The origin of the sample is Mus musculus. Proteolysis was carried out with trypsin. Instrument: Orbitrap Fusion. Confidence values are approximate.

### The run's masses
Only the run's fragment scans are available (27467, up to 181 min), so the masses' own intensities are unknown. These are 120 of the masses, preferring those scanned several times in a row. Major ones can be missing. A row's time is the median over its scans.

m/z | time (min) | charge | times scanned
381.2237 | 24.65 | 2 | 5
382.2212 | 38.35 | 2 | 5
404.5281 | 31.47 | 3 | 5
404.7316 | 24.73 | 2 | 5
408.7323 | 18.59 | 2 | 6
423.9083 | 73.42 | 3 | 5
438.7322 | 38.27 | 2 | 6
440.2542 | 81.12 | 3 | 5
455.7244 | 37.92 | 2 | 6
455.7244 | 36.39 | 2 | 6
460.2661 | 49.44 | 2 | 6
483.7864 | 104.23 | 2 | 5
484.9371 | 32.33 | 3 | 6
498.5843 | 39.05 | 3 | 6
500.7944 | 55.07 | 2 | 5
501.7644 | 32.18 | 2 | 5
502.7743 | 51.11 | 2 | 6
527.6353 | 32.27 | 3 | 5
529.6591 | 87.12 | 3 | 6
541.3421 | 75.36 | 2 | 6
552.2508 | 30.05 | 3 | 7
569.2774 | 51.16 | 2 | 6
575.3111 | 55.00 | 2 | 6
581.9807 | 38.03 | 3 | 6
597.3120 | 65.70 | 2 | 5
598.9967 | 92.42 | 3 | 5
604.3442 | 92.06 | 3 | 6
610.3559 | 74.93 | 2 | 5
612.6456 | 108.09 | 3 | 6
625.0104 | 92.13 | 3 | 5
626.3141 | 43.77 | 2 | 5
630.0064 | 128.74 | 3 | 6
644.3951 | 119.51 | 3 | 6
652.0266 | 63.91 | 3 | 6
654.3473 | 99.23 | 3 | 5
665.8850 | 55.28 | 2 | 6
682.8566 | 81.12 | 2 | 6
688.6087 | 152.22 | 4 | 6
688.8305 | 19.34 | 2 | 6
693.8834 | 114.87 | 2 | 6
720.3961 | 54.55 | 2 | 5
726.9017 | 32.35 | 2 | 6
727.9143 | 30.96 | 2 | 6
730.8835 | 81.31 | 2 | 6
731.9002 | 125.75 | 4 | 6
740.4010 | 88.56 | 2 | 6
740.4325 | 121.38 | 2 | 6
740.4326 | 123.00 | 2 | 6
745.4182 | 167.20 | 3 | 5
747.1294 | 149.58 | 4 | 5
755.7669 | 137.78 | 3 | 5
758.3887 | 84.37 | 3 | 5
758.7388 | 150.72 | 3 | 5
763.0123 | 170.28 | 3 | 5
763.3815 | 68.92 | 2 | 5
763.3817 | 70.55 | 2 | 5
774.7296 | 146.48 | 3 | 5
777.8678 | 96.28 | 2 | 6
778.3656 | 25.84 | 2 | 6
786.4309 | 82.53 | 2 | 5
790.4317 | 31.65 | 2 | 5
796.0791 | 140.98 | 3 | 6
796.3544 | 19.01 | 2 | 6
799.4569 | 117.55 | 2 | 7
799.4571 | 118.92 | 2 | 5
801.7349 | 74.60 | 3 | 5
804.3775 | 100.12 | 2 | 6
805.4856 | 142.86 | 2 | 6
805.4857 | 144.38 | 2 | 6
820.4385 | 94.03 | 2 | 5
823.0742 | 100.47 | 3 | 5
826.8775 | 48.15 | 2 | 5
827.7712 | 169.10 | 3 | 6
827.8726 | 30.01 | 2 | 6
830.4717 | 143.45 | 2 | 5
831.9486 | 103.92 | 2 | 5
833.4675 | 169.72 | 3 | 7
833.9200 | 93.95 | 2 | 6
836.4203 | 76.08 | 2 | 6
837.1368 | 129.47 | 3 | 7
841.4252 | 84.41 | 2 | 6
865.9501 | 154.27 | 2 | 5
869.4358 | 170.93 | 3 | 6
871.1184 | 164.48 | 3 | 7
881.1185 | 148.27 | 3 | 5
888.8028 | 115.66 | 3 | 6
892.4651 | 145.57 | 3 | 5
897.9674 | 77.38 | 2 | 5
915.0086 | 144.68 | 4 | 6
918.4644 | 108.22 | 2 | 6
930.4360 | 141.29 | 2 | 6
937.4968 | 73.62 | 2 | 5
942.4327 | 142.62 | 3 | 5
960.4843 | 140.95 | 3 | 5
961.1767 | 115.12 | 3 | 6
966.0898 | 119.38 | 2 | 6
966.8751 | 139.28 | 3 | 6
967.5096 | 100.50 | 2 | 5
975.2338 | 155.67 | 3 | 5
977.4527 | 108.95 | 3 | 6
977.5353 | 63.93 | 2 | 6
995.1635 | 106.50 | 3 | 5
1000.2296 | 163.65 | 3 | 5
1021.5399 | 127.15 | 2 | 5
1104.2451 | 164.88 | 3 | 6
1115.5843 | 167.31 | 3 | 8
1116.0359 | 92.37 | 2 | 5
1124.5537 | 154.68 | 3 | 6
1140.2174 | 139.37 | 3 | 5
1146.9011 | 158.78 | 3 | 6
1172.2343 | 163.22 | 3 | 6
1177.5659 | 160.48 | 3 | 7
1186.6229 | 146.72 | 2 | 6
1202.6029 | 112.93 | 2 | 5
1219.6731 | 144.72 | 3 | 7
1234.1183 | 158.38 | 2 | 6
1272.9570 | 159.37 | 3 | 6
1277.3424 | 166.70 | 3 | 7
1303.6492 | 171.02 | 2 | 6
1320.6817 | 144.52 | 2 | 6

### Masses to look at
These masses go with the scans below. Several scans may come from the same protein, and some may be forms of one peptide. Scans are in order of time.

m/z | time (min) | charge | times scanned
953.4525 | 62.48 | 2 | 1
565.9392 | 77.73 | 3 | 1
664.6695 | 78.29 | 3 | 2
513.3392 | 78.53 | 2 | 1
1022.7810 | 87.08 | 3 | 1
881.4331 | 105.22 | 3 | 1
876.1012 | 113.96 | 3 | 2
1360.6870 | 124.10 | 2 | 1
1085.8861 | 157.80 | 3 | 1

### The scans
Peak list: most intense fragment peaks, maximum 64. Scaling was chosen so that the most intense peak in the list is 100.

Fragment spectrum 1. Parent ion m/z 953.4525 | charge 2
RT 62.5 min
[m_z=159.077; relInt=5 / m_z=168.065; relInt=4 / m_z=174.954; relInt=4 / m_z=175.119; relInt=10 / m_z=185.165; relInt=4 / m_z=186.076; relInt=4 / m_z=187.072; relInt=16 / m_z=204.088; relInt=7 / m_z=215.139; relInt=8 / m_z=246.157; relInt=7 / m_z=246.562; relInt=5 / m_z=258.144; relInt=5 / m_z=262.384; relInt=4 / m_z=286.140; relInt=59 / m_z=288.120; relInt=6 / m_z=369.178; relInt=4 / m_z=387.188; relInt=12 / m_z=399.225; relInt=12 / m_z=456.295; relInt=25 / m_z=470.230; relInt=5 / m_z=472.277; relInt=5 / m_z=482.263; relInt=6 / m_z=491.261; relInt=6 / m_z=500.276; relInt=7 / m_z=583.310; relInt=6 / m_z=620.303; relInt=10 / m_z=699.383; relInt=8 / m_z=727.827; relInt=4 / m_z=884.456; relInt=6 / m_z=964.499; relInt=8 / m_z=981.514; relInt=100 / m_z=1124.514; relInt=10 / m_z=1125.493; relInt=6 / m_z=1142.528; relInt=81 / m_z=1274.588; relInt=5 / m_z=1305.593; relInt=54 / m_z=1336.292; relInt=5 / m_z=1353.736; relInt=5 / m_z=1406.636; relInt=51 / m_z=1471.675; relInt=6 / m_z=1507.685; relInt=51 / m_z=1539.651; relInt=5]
Peak annotations: 175.119 y1, 246.157 y2, 456.295 y4, 699.383 y6, 884.456 y8, 981.514 y9, 491.261 y9++, 1142.528 y10, 1305.593 y11, 1406.636 y12, 1507.685 y13, 187.072 b2, 286.140 b3, 399.225 b4, 500.276 b5, 1124.514 y10-H2O, 1125.493 y10-NH3, 482.263 b5-H2O, 583.310 b6-H2O, 159.077 a2, 258.144 a3, 472.277 a5, 215.139 int IT
Proposed peptide: GEVITTYC[+58.0055]PANNEPIAR (probable)

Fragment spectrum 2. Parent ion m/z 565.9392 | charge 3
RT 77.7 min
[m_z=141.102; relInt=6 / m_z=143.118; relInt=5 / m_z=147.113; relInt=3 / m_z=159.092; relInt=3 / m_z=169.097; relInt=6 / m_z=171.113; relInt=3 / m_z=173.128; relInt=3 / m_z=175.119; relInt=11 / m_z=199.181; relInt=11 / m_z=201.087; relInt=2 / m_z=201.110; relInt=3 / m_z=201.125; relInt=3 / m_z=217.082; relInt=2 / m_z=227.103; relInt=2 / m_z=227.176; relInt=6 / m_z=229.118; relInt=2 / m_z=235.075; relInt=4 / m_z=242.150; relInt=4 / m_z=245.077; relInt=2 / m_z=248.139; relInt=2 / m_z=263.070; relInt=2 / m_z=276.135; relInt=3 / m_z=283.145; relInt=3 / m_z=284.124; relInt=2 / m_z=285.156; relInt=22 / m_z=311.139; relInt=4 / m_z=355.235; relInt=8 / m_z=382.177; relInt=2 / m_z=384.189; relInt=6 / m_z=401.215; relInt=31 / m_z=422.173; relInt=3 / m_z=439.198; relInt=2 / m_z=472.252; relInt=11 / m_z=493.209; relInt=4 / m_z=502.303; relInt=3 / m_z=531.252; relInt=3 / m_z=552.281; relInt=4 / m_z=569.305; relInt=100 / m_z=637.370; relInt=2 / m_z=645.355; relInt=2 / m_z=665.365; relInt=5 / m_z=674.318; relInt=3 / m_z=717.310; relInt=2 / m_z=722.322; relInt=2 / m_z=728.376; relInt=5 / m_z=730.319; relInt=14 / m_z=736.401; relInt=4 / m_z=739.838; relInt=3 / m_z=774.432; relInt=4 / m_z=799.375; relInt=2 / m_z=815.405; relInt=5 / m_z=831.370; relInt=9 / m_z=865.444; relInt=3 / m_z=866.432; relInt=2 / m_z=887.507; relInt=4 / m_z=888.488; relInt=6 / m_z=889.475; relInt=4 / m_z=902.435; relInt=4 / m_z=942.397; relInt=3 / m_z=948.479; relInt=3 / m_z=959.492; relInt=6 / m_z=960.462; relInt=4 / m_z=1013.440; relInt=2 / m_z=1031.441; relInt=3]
Peak annotations: 175.119 y1, 401.215 y3, 201.110 y3++, 472.252 y4, 569.305 y5, 285.156 y5++, 730.319 y6, 831.370 y7, 1031.441 y9, 227.176 b2, 355.235 b3, 502.303 b4, 665.365 b5, 736.401 b6, 865.444 b7, 384.189 y3-NH3, 552.281 y5-NH3, 942.397 y8-H2O, 1013.440 y9-H2O, 948.479 b8-H2O, 199.181 a2, 637.370 a5, 141.102 int PA-CO, 169.097 int PA, 201.087 int AE, 227.103 int PE, 235.075 int TC[+58.0055]-CO, 242.150 int LQ, 248.139 int QF-CO, 263.070 int TC[+58.0055], 276.135 int QF, 283.145 int FY-CO, 311.139 int FY, 382.177 int FYA, 439.198 int QFY
Proposed peptide: LLQFYAETC[+58.0055]PAPER (probable)

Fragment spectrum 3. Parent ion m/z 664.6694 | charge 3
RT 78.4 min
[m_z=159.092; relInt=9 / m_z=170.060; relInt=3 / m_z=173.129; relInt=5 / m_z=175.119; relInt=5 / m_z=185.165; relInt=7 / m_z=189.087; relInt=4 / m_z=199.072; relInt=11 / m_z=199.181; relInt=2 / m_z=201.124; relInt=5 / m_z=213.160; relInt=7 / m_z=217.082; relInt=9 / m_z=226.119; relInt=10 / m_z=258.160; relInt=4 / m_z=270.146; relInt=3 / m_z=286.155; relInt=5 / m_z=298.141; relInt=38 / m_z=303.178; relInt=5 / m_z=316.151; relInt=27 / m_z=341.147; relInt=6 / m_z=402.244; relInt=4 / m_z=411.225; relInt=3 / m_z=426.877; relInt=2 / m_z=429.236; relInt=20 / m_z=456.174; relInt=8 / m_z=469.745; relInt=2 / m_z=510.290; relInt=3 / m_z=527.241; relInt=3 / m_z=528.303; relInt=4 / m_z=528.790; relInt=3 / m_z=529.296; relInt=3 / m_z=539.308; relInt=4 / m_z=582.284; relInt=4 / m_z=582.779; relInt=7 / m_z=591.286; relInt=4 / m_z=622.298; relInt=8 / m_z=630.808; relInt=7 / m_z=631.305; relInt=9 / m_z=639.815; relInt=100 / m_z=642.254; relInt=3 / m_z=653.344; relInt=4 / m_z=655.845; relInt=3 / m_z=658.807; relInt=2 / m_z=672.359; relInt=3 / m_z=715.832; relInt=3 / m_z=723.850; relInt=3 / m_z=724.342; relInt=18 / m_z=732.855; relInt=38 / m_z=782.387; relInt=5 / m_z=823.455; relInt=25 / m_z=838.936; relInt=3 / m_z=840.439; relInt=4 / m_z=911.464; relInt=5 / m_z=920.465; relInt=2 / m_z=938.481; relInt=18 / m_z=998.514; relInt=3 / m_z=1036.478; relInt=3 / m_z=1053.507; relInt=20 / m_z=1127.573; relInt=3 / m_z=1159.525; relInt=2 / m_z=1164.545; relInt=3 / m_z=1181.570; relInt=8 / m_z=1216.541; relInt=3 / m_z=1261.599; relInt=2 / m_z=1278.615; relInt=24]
Peak annotations: 175.119 y1, 303.178 y2, 402.244 y3, 539.308 y4, 653.344 y5, 823.455 y7, 217.082 b2, 316.151 b3, 429.236 b4, 528.303 b5, 286.155 y2-NH3, 920.465 y8-NH3, 582.284 y10-NH3++, 630.808 y11-NH3++, 723.850 y12-NH3++, 199.072 b2-H2O, 298.141 b3-H2O, 411.225 b4-H2O, 510.290 b5-H2O, 189.087 a2, 341.147 int PQD, 159.092 imm W, 582.779 y10-NH3++ isotope, 631.305 y11-NH3++ isotope, 724.342 y12-NH3++ isotope
Proposed peptide: DTVIVWPQDNGLNHVQR isolated at M+1 (probable)

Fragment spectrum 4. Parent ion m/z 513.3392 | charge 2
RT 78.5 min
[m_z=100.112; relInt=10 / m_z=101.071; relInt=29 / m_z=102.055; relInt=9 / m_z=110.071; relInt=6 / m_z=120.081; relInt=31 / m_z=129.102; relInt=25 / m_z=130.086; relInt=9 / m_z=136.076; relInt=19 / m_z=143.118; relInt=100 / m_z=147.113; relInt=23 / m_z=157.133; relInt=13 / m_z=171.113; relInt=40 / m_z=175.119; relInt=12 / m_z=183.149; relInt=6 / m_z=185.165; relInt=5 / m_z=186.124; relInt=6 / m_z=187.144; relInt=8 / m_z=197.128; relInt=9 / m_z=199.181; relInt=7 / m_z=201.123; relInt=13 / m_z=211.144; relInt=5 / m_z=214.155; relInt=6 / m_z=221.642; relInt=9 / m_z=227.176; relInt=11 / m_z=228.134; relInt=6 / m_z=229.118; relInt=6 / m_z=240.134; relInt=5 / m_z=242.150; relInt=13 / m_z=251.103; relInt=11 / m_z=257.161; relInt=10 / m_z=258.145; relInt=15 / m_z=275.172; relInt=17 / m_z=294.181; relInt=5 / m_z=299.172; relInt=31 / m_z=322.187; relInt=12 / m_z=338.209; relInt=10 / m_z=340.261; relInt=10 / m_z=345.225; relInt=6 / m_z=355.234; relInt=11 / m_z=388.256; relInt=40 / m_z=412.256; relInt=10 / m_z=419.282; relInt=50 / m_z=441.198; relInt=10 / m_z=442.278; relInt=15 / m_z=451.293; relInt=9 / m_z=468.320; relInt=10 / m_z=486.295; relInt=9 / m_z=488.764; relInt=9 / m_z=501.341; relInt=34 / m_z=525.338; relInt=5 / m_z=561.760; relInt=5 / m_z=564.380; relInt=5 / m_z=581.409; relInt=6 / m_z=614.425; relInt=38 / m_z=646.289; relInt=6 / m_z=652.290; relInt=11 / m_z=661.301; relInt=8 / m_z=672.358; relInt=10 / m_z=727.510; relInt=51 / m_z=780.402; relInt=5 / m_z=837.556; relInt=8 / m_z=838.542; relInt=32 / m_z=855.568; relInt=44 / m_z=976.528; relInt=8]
Peak annotations: 147.113 y1, 275.172 y2, 388.256 y3, 501.341 y4, 614.425 y5, 727.510 y6, 855.568 y7, 171.113 b2, 299.172 b3, 412.256 b4, 525.338 b5, 129.102 y1-H2O, 130.086 y1-NH3, 257.161 y2-H2O, 258.145 y2-NH3, 838.542 y7-NH3, 143.118 a2, 199.181 int LL-CO, 214.155 int QL-CO, 227.176 int LL, 228.134 int VQ, 242.150 int QL, 340.261 int LLL, 355.234 int QLL, 468.320 int QLLL, 101.071 imm Q
Proposed peptide: AVQLLLLQK (confident)

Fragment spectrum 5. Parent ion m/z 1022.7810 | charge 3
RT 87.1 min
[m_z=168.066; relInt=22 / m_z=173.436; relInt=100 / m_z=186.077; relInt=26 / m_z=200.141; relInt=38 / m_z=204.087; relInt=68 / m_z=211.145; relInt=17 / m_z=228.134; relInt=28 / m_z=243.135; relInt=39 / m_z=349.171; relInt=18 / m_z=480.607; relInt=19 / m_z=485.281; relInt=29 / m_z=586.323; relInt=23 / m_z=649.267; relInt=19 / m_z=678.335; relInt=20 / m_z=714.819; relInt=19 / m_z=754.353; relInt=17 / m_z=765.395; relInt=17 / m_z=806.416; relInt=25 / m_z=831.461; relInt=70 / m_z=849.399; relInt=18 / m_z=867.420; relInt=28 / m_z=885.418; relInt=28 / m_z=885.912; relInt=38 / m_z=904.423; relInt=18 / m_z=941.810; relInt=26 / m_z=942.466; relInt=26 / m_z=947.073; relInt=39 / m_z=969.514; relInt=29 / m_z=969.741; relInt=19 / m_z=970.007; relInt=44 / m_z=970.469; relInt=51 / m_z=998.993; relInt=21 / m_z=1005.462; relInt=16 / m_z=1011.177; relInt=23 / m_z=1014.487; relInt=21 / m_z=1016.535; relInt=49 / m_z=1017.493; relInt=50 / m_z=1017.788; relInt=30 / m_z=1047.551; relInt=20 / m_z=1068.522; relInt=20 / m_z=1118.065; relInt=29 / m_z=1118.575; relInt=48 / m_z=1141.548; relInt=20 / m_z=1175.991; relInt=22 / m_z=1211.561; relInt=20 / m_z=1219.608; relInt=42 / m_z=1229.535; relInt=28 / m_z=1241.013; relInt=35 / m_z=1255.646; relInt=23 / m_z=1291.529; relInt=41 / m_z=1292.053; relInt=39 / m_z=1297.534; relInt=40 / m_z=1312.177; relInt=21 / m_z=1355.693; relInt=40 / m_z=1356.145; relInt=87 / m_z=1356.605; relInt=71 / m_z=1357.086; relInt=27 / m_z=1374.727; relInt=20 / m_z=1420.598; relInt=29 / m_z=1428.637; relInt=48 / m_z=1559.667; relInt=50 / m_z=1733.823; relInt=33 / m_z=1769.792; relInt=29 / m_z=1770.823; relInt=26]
Peak annotations: 349.171 y3, 678.335 y6, 806.416 y7, 1068.522 y9, 1229.535 y10, 1428.637 y12, 714.819 y12++, 1559.667 y13, 1769.792 y15, 885.418 y15++, 1241.013 y21++, 1291.529 y22++, 947.073 y24+++, 228.134 b2, 485.281 b4, 243.135 b4++, 586.323 b5, 1297.534 b11, 649.267 b11++, 754.353 b13++, 904.423 y8-NH3, 1211.561 y10-H2O, 200.141 a2, 885.912 y15++ isotope, 1770.823 y15 isotope
Proposed peptide: NLKETMC[+58.0055]SSMNPIMAQC[+58.0055]FDKSELSDK (probable)

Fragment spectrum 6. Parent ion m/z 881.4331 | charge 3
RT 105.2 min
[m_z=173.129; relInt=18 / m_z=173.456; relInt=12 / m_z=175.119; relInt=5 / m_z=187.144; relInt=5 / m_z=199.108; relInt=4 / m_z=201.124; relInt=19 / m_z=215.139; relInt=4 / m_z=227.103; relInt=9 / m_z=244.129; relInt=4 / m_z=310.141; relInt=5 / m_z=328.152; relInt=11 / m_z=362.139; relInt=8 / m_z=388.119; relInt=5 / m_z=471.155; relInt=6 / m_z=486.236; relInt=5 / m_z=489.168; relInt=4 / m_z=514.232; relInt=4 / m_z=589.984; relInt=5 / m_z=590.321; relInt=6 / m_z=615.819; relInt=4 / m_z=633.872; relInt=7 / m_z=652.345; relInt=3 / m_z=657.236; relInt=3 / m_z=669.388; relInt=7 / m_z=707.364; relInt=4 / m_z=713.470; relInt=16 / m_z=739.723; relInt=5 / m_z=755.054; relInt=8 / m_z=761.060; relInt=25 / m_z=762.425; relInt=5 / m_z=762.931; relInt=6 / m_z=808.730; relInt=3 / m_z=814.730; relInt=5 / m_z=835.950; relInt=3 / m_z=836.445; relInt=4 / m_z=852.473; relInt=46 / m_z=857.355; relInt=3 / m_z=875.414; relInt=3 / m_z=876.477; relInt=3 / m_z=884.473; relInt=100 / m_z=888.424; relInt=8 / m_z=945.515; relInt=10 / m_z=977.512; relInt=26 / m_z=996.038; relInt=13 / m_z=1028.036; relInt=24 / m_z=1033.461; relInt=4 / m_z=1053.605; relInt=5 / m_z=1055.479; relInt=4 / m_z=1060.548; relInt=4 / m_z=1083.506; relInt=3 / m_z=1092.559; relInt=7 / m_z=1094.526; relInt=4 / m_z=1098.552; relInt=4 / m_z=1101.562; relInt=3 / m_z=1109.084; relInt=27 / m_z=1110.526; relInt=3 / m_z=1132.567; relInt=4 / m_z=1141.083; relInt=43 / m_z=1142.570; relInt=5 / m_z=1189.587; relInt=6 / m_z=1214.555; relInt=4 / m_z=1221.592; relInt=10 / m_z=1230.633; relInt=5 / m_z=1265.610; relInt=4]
Peak annotations: 175.119 y1, 713.470 y7, 1053.605 y10, 633.872 y12++, 669.388 y13++, 762.425 y14++, 835.950 y15++, 884.473 y16++, 977.512 y17++, 1028.036 y18++, 1092.559 y19++, 1141.083 y20++, 761.060 y20+++, 1221.592 y21++, 814.730 y21+++, 201.124 b2, 362.139 b3, 852.473 y16-CH4SO++, 945.515 y17-CH4SO++, 996.038 y18-CH4SO++, 1060.548 y19-CH4SO++, 1109.084 y20-CH4SO++, 1132.567 y20-NH3++, 1189.587 y21-CH4SO++, 857.355 b7-H2O, 173.129 a2, 199.108 int PE-CO, 227.103 int PE, 310.141 int PET-H2O, 328.152 int PET, 388.119 int C[+58.0055]PE, 489.168 int C[+58.0055]PET, 514.232 int PETW, 762.931 y14++ isotope, 836.445 y15++ isotope
Proposed peptide: SLC[+58.0055]PETWPM[+15.9949]WAGRPQDGVAVLVR (probable)

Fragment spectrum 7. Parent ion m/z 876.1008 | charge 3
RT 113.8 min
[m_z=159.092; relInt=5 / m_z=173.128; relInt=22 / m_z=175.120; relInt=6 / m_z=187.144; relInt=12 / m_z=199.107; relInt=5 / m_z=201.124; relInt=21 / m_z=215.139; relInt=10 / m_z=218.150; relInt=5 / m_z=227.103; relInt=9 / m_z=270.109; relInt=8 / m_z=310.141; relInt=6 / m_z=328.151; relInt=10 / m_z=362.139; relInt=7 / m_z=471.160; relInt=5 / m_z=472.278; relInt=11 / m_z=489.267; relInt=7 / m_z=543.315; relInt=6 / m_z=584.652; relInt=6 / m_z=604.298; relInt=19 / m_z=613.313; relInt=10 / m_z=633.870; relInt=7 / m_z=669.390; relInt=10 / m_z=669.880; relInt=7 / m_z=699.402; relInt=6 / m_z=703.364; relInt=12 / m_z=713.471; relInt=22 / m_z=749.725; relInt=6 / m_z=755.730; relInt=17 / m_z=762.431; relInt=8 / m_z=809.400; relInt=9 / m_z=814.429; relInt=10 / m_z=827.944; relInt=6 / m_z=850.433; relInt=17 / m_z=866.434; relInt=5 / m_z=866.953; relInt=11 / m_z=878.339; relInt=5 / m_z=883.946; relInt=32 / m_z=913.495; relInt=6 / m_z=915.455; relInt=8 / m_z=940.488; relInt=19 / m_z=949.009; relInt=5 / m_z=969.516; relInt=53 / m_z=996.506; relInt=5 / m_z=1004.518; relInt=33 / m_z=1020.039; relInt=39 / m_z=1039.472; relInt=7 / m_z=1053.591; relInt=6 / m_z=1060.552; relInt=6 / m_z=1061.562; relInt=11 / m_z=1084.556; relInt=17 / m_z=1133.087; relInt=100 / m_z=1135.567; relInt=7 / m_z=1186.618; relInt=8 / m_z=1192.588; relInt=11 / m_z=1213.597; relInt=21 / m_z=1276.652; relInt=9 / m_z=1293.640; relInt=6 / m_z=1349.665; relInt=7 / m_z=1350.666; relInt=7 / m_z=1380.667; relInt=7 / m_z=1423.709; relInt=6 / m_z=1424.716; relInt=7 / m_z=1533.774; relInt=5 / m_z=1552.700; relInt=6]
Compared with scan 6, this peptide measures about 16.00 Da lighter. Shared peaks include that scan's b2, b3, y1, y7, y12++, y13++ and y14++. Moved by the same mass, divided by the ion's charge: scan 6's y15++ to 827.944, y17++ to 969.516, y18++ to 1020.039, y19++ to 1084.556, y20++ to 1133.087.
Peak annotations: 175.120 y1, 713.471 y7, 633.870 y12++, 669.390 y13++, 762.431 y14++, 827.944 y15++, 969.516 y17++, 1020.039 y18++, 1084.556 y19++, 1133.087 y20++, 755.730 y20+++, 1213.597 y21++, 809.400 y21+++, 201.124 b2, 362.139 b3, 173.128 a2, 199.107 int PE-CO, 227.103 int PE, 310.141 int PET-H2O, 328.151 int PET, 159.092 imm W
Proposed peptide: SLC[+58.0055]PETWPMWAGRPQDGVAVLVR (probable)

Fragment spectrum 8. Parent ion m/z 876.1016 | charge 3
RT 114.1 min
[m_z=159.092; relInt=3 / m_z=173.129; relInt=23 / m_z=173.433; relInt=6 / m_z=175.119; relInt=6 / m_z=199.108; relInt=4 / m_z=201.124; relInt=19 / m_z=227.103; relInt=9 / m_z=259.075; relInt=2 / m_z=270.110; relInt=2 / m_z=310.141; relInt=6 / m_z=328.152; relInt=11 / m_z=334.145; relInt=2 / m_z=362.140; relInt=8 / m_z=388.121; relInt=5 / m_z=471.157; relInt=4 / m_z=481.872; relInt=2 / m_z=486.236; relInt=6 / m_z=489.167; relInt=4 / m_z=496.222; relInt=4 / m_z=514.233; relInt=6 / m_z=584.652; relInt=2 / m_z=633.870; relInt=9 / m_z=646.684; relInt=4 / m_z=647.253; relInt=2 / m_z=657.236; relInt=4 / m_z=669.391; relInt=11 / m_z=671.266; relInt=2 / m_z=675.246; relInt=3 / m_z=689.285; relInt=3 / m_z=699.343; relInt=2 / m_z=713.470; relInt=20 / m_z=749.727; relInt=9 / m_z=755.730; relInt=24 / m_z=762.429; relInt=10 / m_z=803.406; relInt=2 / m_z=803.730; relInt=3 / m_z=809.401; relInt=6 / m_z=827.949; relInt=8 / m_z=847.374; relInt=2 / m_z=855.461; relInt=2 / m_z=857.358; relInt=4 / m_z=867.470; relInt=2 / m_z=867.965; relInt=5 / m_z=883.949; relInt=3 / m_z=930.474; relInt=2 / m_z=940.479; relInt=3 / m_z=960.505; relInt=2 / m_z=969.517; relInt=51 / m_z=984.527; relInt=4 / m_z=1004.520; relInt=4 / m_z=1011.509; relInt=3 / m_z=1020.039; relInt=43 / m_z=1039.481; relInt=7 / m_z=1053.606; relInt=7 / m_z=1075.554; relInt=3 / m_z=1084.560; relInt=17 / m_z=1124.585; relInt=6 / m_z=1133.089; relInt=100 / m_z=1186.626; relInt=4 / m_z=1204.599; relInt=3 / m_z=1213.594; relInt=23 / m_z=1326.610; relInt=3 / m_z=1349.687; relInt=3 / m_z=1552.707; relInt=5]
Same precursor as scan 7 and at about the same time. Recurring here: that scan's y15++, y17++, y18++, y19++, y20++, y20+++, y21++ and y21+++.
Peak annotations: 175.119 y1, 713.470 y7, 1053.606 y10, 633.870 y12++, 669.391 y13++, 762.429 y14++, 827.949 y15++, 969.517 y17++, 1020.039 y18++, 1084.560 y19++, 1133.089 y20++, 755.730 y20+++, 1213.594 y21++, 809.401 y21+++, 201.124 b2, 362.140 b3, 689.285 b6, 867.470 y16-H2O++, 867.965 y16-NH3++, 960.505 y17-H2O++, 1075.554 y19-H2O++, 1124.585 y20-NH3++, 1204.599 y21-H2O++, 857.358 b7-H2O, 173.129 a2, 334.145 a3, 199.108 int PE-CO, 227.103 int PE, 259.075 int C[+58.0055]P, 310.141 int PET-H2O, 328.152 int PET, 388.121 int C[+58.0055]PE, 489.167 int C[+58.0055]PET, 514.233 int PETW, 699.343 int PMWAGR, 159.092 imm W
Proposed peptide: SLC[+58.0055]PETWPMWAGRPQDGVAVLVR (probable)

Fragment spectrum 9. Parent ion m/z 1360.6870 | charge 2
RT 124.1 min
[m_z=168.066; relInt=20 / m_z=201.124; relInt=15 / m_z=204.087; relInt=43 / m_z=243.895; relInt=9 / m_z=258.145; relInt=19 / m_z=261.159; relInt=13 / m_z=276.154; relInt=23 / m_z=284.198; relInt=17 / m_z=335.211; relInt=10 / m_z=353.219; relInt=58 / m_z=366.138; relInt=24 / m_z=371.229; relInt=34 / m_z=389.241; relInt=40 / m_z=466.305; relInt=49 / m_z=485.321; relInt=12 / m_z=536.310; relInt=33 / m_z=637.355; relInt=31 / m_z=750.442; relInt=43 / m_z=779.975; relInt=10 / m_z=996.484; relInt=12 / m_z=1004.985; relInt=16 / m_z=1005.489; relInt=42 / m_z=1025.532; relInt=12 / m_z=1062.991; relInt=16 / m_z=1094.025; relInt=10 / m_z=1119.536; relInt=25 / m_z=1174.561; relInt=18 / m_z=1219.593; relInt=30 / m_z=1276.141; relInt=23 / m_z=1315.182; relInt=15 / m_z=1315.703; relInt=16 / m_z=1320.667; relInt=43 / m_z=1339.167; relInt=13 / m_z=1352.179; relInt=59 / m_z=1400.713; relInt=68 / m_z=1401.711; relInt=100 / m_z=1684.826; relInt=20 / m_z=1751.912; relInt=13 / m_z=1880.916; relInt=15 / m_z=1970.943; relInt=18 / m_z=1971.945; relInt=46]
Peak annotations: 276.154 y2, 389.241 y3, 536.310 y4, 637.355 y5, 750.442 y6, 1320.667 y12, 1004.985 y17++, 284.198 b3, 371.229 b4, 1400.713 b12, 1970.943 b18, 258.145 y2-H2O, 353.219 b4-H2O, 466.305 b5-H2O, 1352.179 prec-NH3++, 201.124 int IS, 261.159 int FL, 1401.711 b12 isotope
Proposed peptide: GIISILDEEC[+58.0055]LRPGEATDLTFLEK (probable)

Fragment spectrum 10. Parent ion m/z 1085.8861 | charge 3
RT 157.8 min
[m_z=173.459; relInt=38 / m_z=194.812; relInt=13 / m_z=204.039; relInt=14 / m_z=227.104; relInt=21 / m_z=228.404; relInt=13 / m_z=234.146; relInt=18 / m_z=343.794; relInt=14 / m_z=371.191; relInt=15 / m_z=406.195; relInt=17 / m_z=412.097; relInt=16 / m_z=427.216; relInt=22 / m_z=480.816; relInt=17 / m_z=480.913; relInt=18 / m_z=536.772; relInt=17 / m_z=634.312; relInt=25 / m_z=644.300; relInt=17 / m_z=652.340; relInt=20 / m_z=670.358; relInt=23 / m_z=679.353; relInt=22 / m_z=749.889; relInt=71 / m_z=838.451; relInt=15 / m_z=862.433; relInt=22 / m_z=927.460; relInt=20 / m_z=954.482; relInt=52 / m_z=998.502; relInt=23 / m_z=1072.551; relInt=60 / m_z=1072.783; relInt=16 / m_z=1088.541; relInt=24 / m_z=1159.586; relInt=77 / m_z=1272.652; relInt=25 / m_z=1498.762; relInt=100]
Peak annotations: 234.146 y2, 406.195 y4, 634.312 y6, 862.433 y8, 1072.551 y10, 536.772 y10++, 1159.586 y11, 1272.652 y12, 1498.762 y14, 749.889 y14++, 954.482 y19++, 670.358 b6, 652.340 b6-H2O, 227.104 int PE, 371.191 int SSPV, 427.216 int PEIS, 679.353 int PLSFFS
Proposed peptide: WLSSPVPLSFFSPSGPAPEISPLEVLDGDSK (probable)

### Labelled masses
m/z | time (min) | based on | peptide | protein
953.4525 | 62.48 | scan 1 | GEVITTYC[+58.0055]PANNEPIAR | Aldh7a1
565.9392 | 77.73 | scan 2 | LLQFYAETC[+58.0055]PAPER | Myo1c
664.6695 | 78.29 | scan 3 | DTVIVWPQDNGLNHVQR isolated at M+1 | Aoc1
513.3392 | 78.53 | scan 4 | AVQLLLLQK | Il2rb
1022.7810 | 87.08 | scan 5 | NLKETMC[+58.0055]SSMNPIMAQC[+58.0055]FDKSELSDK | Myo1c
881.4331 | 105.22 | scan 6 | SLC[+58.0055]PETWPM[+15.9949]WAGRPQDGVAVLVR | Myo1c
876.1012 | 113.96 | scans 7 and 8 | SLC[+58.0055]PETWPMWAGRPQDGVAVLVR | Myo1c
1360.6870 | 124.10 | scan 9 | GIISILDEEC[+58.0055]LRPGEATDLTFLEK | Myo1c
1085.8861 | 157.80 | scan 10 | WLSSPVPLSFFSPSGPAPEISPLEVLDGDSK | Il2rb

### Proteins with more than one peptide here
- Scans 2, 5, 6, 7, 8 and 9: 4 peptides of Unconventional myosin-Ic (Myo1c, Q9WTI7). These scans cover residues 153-166, 489-512, 569-594 and 677-699 of its 1063 residues.
- Scans 4 and 10: 2 peptides of Interleukin-2 receptor subunit beta (Il2rb, P16297). These scans cover residues 306-345 of its 539 residues.